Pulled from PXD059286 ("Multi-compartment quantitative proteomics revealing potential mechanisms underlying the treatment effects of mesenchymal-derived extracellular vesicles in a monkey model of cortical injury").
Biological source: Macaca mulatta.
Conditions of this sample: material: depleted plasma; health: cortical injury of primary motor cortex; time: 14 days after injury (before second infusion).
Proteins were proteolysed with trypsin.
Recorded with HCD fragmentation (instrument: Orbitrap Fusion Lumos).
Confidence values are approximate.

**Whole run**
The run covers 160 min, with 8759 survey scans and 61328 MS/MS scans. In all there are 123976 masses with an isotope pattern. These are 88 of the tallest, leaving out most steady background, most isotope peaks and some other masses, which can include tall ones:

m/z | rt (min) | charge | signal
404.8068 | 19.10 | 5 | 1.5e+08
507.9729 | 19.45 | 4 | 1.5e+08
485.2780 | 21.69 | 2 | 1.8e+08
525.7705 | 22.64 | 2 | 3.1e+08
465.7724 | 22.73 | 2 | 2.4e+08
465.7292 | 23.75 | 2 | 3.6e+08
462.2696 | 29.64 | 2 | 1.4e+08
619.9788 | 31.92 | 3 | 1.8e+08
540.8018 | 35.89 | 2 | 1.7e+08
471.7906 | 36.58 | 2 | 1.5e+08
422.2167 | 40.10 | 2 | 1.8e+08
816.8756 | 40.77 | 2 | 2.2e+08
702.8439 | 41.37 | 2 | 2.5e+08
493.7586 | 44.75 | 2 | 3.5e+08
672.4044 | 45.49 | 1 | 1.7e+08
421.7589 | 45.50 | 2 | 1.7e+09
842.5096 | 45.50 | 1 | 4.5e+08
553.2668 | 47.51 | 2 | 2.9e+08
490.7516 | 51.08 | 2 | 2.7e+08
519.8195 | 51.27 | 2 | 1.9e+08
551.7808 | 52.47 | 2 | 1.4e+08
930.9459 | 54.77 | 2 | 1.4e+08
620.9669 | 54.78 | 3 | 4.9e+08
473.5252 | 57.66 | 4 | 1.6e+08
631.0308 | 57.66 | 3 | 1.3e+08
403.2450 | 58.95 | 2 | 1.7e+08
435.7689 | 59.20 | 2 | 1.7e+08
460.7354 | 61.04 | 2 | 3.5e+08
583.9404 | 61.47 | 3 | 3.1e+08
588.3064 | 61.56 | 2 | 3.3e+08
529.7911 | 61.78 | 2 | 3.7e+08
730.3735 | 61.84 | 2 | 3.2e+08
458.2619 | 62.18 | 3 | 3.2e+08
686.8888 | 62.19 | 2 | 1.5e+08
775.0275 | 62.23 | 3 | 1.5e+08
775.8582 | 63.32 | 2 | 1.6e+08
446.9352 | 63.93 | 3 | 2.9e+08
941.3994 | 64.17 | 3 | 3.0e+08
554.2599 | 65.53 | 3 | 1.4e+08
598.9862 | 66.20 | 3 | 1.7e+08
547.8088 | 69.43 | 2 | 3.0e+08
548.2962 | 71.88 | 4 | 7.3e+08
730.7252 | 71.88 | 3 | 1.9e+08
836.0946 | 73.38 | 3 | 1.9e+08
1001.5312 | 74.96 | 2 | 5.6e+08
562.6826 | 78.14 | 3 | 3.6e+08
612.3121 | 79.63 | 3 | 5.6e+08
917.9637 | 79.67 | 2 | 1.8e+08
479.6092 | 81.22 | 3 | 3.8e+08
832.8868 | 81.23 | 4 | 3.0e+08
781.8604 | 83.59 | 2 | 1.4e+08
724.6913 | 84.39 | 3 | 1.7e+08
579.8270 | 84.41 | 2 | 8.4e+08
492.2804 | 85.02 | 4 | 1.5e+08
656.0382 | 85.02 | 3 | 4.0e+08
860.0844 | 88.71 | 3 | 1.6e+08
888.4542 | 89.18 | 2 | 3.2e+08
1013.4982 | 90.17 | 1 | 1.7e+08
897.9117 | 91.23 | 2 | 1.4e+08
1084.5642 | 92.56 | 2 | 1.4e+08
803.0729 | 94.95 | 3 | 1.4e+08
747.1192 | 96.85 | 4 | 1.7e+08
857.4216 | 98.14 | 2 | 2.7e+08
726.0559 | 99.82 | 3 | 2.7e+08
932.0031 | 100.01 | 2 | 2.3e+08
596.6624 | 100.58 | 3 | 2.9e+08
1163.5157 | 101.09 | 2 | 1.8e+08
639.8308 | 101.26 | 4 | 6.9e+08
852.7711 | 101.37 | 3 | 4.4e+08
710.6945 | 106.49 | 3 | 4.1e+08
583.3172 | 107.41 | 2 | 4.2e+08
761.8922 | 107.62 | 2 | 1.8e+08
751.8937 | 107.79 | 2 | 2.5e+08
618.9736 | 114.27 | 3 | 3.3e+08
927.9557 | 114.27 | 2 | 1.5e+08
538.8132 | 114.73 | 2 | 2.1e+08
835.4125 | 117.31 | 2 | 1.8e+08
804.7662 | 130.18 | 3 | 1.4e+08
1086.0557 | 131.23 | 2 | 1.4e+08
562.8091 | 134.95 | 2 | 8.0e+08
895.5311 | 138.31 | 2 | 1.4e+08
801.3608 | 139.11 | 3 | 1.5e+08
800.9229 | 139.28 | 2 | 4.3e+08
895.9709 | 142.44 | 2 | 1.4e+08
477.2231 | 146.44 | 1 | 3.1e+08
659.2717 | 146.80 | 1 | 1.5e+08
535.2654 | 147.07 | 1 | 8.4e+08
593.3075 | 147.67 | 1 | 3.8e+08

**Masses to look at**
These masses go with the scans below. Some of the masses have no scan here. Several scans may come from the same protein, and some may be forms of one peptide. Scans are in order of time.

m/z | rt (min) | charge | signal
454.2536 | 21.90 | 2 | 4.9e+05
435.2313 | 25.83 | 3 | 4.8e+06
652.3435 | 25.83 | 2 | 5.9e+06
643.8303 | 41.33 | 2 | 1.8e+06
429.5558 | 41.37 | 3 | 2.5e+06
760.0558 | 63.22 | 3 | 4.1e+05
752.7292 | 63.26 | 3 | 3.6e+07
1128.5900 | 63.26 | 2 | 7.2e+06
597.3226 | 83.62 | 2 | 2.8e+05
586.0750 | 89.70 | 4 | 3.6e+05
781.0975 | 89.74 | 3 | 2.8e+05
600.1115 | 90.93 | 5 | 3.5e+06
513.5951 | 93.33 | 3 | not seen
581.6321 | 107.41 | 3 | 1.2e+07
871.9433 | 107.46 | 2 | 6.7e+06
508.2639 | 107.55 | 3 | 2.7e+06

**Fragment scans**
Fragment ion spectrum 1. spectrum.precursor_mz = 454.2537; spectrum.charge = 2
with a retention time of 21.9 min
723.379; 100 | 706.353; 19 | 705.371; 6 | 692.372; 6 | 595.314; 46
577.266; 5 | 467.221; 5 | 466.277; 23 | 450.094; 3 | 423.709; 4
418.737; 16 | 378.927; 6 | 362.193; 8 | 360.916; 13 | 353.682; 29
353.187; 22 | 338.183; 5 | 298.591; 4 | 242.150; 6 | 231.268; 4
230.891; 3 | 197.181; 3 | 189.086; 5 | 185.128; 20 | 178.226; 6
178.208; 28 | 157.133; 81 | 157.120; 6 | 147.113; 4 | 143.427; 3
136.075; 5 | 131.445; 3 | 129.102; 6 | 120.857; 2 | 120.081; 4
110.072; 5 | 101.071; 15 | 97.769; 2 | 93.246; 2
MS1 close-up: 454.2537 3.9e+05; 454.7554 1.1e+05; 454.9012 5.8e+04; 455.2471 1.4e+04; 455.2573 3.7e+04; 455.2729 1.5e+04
Ions assigned: imm Q = 101.071, y1-H2O = 129.102, imm Y = 136.075, y1 = 147.113, a2 = 157.133, b2 = 185.128, int. LQ = 242.150, y5-H2O^2+ = 353.187, y5-NH3^2+ = 353.682, y5^2+ = 362.193, y6^2+ = 418.737, y3 = 466.277, y4 = 595.314, y5-H2O = 705.371, y5-NH3 = 706.353, y5 = 723.379
Putative peptide: ALQEYRK
Reliability: 99%
Source protein: Clusterin (CLU, A0A5F7ZJ02)

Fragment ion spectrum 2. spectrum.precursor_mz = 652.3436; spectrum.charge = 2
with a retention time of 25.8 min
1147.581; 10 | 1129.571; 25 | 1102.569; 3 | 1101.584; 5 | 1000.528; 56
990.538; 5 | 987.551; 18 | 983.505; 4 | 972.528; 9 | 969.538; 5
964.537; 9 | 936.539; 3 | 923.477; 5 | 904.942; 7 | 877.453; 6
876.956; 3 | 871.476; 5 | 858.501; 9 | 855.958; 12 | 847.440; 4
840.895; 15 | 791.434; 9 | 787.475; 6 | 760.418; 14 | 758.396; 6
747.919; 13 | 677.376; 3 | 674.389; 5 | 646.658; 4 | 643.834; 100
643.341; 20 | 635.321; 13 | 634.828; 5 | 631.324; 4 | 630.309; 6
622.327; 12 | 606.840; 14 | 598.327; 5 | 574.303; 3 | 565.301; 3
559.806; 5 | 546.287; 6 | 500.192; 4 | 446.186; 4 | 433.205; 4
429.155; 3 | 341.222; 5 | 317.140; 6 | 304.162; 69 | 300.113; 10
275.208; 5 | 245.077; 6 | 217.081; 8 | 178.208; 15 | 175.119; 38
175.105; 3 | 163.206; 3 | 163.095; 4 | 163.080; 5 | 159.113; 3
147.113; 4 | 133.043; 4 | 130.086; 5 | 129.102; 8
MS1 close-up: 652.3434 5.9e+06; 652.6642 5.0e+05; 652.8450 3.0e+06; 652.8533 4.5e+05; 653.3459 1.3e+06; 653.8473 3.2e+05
Ions assigned: a1 = 133.043, y1 = 175.119, b2-NH3 = 300.113, y2 = 304.162, b2 = 317.140, b3-NH3 = 429.155, y3 = 433.205, b3 = 446.186, b4-NH3 = 500.192, y4 = 546.287, b5 = 630.309, prec-H2O^2+ = 643.341, prec-NH3^2+ = 643.834, y5 = 674.389, b6 = 758.396, y6 = 787.475, y7 = 858.501, b7 = 871.476, y8-H2O = 969.538, a8 = 972.528, b8-NH3 = 983.505, y8 = 987.551, b8 = 1000.528, b9 = 1129.571
Putative peptide: C[Carbamidomethyl]REALKLEER
Reliability: 99%
Source protein: a variant or close relative of Complement C3 (C3, H9EXI6)

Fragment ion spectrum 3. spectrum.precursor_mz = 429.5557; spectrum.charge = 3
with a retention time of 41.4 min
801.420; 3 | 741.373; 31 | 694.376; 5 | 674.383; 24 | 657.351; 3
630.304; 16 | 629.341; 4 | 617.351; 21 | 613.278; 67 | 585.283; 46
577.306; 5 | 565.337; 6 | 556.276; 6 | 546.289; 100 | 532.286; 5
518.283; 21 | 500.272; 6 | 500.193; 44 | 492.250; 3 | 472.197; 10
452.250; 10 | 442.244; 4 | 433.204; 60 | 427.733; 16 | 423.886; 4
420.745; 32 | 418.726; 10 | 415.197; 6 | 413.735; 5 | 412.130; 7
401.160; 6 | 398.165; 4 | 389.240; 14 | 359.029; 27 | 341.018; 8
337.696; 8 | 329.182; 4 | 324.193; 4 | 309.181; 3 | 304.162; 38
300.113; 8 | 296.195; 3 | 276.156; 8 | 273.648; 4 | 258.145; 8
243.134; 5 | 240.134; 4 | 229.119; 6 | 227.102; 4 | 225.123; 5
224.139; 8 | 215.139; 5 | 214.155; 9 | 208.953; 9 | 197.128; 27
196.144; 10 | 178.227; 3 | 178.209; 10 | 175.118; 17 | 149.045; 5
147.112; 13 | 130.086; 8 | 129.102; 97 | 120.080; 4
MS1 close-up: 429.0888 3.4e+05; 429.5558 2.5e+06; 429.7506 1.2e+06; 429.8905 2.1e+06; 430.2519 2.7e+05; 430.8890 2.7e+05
Relative to scan 2, the neutral mass is about 17.03 Da lighter. Recurring here: scan 2's y1, y2, y3, y4 and y5. Shifted by that mass: scan 2's b2 to 300.113, b5 to 613.278, b6 to 741.373.
Ions assigned: y1 = 175.118, int. LE-CO = 215.139, int. LE-H2O = 225.123, int. LE = 243.134, y4^2+ = 273.648, b2 = 300.113, y2 = 304.162, y5-NH3^2+ = 329.182, y5^2+ = 337.696, a3 = 401.160, b3-NH3 = 412.130, y3-H2O = 415.197, b7-H2O^2+ = 418.726, b7^2+ = 427.733, y3 = 433.204, a4 = 472.197, b8^2+ = 492.250, b4 = 500.193, int. KLEE = 500.272, y4 = 546.289, a5 = 585.283, b5 = 613.278, y5-NH3 = 657.351, y5 = 674.383, b6 = 741.373
Putative peptide: C[Pyro-carbamidomethyl]REALKLEER
Reliability: 75%
Source protein: a variant or close relative of Complement C3 (C3, H9EXI6), if the peptide is right

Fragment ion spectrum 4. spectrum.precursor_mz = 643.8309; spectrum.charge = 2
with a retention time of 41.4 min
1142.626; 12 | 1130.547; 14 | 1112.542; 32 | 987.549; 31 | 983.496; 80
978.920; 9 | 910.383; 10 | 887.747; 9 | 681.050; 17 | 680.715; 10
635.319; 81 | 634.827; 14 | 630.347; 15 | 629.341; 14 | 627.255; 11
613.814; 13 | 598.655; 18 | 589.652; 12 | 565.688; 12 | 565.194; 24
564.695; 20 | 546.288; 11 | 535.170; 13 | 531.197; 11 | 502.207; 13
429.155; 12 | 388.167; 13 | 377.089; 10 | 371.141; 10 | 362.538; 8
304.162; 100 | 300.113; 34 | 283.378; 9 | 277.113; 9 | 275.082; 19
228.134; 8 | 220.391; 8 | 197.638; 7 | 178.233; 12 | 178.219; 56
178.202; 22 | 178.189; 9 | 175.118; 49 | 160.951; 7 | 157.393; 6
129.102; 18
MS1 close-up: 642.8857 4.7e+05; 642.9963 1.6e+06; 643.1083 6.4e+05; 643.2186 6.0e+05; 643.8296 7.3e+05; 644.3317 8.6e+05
Ions assigned: y1 = 175.118, b2 = 300.113, y2 = 304.162, b3 = 429.155, y4 = 546.288, prec-H2O^2+ = 634.827, prec-NH3^2+ = 635.319, b8 = 983.496, y8 = 987.549, b9 = 1112.542
Putative peptide: C[Pyro-carbamidomethyl]REALKLEER
Reliability: 40%
Source protein: a variant or close relative of Complement C3 (C3, H9EXI6), if the peptide is right

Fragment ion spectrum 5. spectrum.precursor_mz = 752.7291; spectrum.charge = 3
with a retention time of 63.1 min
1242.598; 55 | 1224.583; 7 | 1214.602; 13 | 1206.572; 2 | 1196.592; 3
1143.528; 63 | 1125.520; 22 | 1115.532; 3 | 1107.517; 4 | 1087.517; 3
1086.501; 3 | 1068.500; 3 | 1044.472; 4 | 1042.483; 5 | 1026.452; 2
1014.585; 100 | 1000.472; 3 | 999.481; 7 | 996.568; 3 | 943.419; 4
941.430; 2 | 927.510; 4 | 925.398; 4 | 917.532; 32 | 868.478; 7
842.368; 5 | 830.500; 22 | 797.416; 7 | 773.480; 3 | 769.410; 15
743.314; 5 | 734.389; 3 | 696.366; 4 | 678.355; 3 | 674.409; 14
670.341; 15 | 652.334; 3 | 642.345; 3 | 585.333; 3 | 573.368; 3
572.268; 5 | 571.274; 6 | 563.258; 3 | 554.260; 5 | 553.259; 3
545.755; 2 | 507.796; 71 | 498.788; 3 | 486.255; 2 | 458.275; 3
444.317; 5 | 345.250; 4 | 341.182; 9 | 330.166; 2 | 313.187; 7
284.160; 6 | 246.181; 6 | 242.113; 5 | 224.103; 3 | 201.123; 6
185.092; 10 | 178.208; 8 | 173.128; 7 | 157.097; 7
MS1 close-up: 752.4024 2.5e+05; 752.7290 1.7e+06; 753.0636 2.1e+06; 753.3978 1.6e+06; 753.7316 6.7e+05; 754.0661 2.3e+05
Ions assigned: int. GV = 157.097, y3^2+ = 173.128, int. PS = 185.092, b2 = 201.123, int. PSG-H2O = 224.103, int. PSG = 242.113, y2 = 246.181, b3-H2O = 284.160, int. VTE = 330.166, int. SGVP = 341.182, y3 = 345.250, y4 = 444.317, y10-H2O^2+ = 498.788, y10^2+ = 507.796, b12-H2O^2+ = 563.258, int. PSGVTE = 571.274, b12^2+ = 572.268, y5 = 573.368, y6 = 674.409, b7-H2O = 678.355, b7 = 696.366, y7 = 773.480, b8 = 797.416, y8 = 830.500, y9 = 917.532, y10-H2O = 996.568, b10 = 999.481, y10 = 1014.585, b11-H2O = 1068.500, b11 = 1086.501, a12 = 1115.532, b12-H2O = 1125.520, b12 = 1143.528, a13 = 1214.602, b13-H2O = 1224.583, b13 = 1242.598
Putative peptide: VTTVASHTSDSGVPSGVTEVVVK
Reliability: 99%
Source protein: Clusterin (CLU, A0A5F7ZJ02)

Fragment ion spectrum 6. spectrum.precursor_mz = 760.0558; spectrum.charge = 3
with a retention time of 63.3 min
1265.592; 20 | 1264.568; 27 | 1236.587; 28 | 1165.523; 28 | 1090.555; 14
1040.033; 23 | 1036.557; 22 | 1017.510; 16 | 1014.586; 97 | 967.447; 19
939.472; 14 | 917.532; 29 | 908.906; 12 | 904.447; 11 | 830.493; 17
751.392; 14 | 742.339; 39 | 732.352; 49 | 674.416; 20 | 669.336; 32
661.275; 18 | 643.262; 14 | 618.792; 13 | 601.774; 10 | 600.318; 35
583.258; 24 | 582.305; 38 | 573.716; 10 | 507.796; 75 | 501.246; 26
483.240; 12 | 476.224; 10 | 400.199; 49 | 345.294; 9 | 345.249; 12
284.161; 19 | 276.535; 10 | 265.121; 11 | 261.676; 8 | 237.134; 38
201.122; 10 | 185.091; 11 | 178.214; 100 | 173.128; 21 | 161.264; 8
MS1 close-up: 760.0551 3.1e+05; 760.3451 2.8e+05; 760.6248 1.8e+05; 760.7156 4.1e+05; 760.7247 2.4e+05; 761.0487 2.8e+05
Ions assigned: y3^2+ = 173.128, b2 = 201.122, b3-H2O = 284.161, y3 = 345.249, y10^2+ = 507.796, b12^2+ = 583.258, y6 = 674.416, y8 = 830.493, b19-H2O^2+ = 908.906, y9 = 917.532, y19^2+ = 939.472, b20^2+ = 967.447, y10 = 1014.586, b12 = 1165.523, a13 = 1236.587, b13 = 1264.568
Putative peptide: VTTVASHTSDSGVPSGVTEVVVK with a sodium ion in place of a proton (+21.982 Da) (unlocalised)
Reliability: 40%
Source protein: Clusterin (CLU, A0A5F7ZJ02), if the peptide is right

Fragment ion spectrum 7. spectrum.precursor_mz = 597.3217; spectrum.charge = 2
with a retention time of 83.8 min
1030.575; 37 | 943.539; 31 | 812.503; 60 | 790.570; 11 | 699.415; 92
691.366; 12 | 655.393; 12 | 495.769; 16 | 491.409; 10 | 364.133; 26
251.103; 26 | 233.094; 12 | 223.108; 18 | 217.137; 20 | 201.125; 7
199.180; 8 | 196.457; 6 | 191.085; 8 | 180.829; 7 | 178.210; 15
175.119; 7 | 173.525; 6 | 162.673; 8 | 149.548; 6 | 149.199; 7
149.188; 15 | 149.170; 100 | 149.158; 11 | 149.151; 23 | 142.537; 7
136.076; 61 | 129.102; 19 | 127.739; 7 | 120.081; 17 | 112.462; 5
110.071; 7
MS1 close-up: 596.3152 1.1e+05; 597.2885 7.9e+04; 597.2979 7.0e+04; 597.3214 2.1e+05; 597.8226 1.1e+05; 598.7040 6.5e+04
Ions assigned: imm Y = 136.076, y1 = 175.119, a2 = 223.108, b2-H2O = 233.094, b2 = 251.103, b3-H2O = 364.133, y6 = 699.415, y7 = 812.503, y8 = 943.539, y9 = 1030.575
Putative peptide: YSMITPNVLR
Reliability: 99%
Source protein: Complement C3 (C3, H9EXI6)

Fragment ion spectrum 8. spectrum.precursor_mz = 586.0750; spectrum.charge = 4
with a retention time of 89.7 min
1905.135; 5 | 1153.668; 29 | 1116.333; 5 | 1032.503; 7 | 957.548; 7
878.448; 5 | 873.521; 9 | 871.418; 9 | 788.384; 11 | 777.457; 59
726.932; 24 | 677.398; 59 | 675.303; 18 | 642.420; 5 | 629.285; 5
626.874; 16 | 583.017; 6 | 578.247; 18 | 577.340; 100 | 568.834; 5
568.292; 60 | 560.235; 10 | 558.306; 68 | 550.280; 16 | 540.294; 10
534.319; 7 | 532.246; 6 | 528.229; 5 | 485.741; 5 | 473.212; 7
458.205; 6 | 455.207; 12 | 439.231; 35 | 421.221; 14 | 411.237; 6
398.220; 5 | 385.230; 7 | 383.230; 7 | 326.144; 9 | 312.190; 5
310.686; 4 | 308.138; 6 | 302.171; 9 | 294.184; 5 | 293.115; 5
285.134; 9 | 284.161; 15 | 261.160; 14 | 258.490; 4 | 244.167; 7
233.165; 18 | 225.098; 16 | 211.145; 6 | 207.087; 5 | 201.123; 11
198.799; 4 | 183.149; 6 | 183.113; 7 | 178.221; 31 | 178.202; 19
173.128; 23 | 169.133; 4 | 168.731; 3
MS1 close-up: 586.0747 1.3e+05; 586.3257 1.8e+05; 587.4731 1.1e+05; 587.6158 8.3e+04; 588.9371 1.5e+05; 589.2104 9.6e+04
Ions assigned: int. TV-CO = 173.128, int. TV-H2O = 183.113, int. PI-CO = 183.149, int. TV = 201.123, int. PI = 211.145, a2 = 233.165, y2 = 244.167, b2 = 261.160, int. TVT-H2O = 284.161, int. PIT-H2O = 294.184, int. TVT = 302.171, int. PIT = 312.190, y10^3+ = 385.230, b5-H2O = 560.235, y10^2+ = 577.340, b5 = 578.247, y11^2+ = 626.874, b6 = 675.303, y12^2+ = 677.398, y13^2+ = 726.932, y14^2+ = 777.457, b7 = 788.384, b8-H2O = 871.418, y16-H2O^2+ = 873.521, y8 = 957.548, y10 = 1153.668
Putative peptide: LFDSDPITVTVPVEVSRKNPK
Reliability: 99%
Source protein: Clusterin (CLU, A0A5F7ZJ02)

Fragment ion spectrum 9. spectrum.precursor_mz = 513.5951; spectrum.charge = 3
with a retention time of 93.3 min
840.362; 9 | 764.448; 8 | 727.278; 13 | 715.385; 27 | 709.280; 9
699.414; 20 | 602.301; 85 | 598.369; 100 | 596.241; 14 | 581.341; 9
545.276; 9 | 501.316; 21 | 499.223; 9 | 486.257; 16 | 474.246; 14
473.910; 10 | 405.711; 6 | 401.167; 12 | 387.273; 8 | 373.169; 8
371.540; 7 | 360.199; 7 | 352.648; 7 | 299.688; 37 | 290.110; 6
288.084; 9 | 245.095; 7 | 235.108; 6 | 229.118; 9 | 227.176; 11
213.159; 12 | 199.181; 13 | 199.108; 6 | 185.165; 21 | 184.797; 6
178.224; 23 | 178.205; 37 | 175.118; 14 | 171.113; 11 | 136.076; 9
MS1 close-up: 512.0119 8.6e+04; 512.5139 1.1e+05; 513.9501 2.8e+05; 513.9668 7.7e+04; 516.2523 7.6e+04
Relative to scan 7, this peptide measures about 345.13 Da heavier. Recurring here: scan 7's y1 and y6. Moved by the same mass: that scan's b2 to 596.241 (b5 here).
Ions assigned: imm Y = 136.076, a2 = 171.113, y1 = 175.118, int. VL-CO = 185.165, b2 = 199.108, int. VL = 213.159, int. PM[Oxidation] = 245.095, y5^2+ = 299.688, y3 = 387.273, y4 = 501.316, y5-NH3 = 581.341, b5 = 596.241, y5 = 598.369, y6 = 699.414, b6-H2O = 709.280, b6 = 727.278, b7 = 840.362
Putative peptide: TPM[Oxidation]YSMITPNVLR
Reliability: 75%
Runners-up: TPMYSM[Oxidation]ITPNVLR, 20%
Localization is not certain.
Source protein: Complement C3 (C3, H9EXI6)

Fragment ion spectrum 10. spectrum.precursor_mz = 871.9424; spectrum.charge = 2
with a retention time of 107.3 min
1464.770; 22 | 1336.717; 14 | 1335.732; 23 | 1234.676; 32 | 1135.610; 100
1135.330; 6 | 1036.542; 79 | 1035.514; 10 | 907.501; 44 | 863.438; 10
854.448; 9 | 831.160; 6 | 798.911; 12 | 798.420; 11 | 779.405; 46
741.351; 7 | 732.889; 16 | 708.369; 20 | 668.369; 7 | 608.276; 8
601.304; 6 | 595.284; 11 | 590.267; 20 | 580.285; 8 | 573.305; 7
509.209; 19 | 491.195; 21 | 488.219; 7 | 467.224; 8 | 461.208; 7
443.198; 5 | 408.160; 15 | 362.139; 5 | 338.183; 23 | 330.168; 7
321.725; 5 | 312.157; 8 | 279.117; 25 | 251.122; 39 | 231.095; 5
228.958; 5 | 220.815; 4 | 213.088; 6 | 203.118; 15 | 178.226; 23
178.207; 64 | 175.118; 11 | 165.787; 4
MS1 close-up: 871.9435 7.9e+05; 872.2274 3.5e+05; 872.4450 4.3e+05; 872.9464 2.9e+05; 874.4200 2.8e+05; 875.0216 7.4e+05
Ions assigned: y1 = 175.118, a2 = 251.122, b2 = 279.117, int. ETV-H2O = 312.157, int. ETV = 330.168, y2 = 338.183, int. MET = 362.139, b3 = 408.160, int. METV = 461.208, y3 = 467.224, b4-H2O = 491.195, b4 = 509.209, a5 = 580.285, b5-H2O = 590.267, y4 = 595.284, b5 = 608.276, y11^2+ = 668.369, y5 = 708.369, y12^2+ = 732.889, y6 = 779.405, y13^2+ = 798.420, prec-NH3^2+ = 863.438, y7 = 907.501, b9 = 1035.514, y8 = 1036.542, y9 = 1135.610, y10 = 1234.676, y11 = 1335.732, y12 = 1464.770
Putative peptide: FMETVVEKALQEYR
Reliability: 99%
Source protein: Clusterin (CLU, A0A5F7ZJ02)

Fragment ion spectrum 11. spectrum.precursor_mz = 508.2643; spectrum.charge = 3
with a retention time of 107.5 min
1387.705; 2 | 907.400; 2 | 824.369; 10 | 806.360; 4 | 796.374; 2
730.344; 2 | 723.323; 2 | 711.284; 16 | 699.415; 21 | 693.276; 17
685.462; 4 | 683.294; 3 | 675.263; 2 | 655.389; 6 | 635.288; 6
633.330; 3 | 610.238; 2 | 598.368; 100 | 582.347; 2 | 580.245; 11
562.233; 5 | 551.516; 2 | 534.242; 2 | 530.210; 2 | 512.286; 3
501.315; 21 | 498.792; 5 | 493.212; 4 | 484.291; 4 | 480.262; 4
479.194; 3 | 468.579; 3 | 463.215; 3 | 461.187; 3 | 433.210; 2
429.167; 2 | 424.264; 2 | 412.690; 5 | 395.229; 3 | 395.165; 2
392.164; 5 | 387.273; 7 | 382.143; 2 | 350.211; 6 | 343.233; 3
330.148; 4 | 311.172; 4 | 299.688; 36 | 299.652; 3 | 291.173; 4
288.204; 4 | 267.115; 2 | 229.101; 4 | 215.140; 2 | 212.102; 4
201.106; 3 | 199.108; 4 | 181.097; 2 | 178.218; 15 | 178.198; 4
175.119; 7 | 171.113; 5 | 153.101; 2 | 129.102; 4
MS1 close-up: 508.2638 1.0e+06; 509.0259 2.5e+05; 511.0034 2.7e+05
Relative to scan 7, the neutral mass is about 329.14 Da heavier. The peaks in common include that scan's y1 and y6. Shifted by that mass: scan 7's b2 to 580.245 (b5 here).
Ions assigned: a2 = 171.113, y1 = 175.119, b2-H2O = 181.097, b2 = 199.108, int. PM-CO = 201.106, int. PN = 212.102, int. IT = 215.140, int. PM = 229.101, y2 = 288.204, y5-NH3^2+ = 291.173, y5^2+ = 299.688, int. PNV = 311.172, b3 = 330.148, y6^2+ = 350.211, int. MYS = 382.143, y3 = 387.273, int. PMY = 392.164, int. SMIT = 433.210, int. PMYS = 479.194, y4-NH3 = 484.291, b4 = 493.212, y4 = 501.315, b5-H2O = 562.233, b5 = 580.245, y5 = 598.368, int. PMYSM = 610.238, a6 = 683.294, b6-H2O = 693.276, y6 = 699.415, b6 = 711.284, int. PMYSMI = 723.323, a7 = 796.374, b7-H2O = 806.360, b7 = 824.369, b8-H2O = 907.400
Putative peptide: TPMYSMITPNVLR
Reliability: 99%
Source protein: Complement C3 (C3, H9EXI6)

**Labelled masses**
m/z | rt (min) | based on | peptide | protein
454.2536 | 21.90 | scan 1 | ALQEYRK | CLU
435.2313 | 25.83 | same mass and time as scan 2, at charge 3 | C[Carbamidomethyl]REALKLEER | a variant or close relative of Complement C3 (H9EXI6)
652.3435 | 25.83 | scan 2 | C[Carbamidomethyl]REALKLEER | a variant or close relative of Complement C3 (H9EXI6)
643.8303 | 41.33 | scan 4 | C[Pyro-carbamidomethyl]REALKLEER (only a guess) | a variant or close relative of Complement C3 (H9EXI6), if the peptide is right
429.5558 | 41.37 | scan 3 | C[Pyro-carbamidomethyl]REALKLEER (uncertain) | a variant or close relative of Complement C3 (H9EXI6), if the peptide is right
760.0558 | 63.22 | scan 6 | VTTVASHTSDSGVPSGVTEVVVK, carrying a sodium ion in place of a proton (+21.982 Da) at an undetermined site (only a guess) | CLU, if the peptide is right
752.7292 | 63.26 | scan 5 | VTTVASHTSDSGVPSGVTEVVVK | CLU
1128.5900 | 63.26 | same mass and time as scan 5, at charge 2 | VTTVASHTSDSGVPSGVTEVVVK | CLU
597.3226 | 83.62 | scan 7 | YSMITPNVLR | Complement C3 (H9EXI6)
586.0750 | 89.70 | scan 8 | LFDSDPITVTVPVEVSRKNPK | CLU
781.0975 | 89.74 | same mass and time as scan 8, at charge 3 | LFDSDPITVTVPVEVSRKNPK | CLU
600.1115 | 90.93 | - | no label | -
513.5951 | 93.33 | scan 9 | TPM[Oxidation]YSMITPNVLR (site uncertain) | Complement C3 (H9EXI6)
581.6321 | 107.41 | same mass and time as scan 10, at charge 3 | FMETVVEKALQEYR | CLU
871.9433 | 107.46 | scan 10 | FMETVVEKALQEYR | CLU
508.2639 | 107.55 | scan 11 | TPMYSMITPNVLR | Complement C3 (H9EXI6)

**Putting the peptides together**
- Scans 1, 5, 8 and 10: 4 peptides of Clusterin (CLU, A0A5F7ZJ02). These scans cover residues 426-484 of its 489 residues. Scan 6 may belong here too.
- Scans 2, 7, 9 and 11: 3 peptides of Complement C3 (C3, H9EXI6) or of its close relatives. Scans 3 and 4 may belong here too.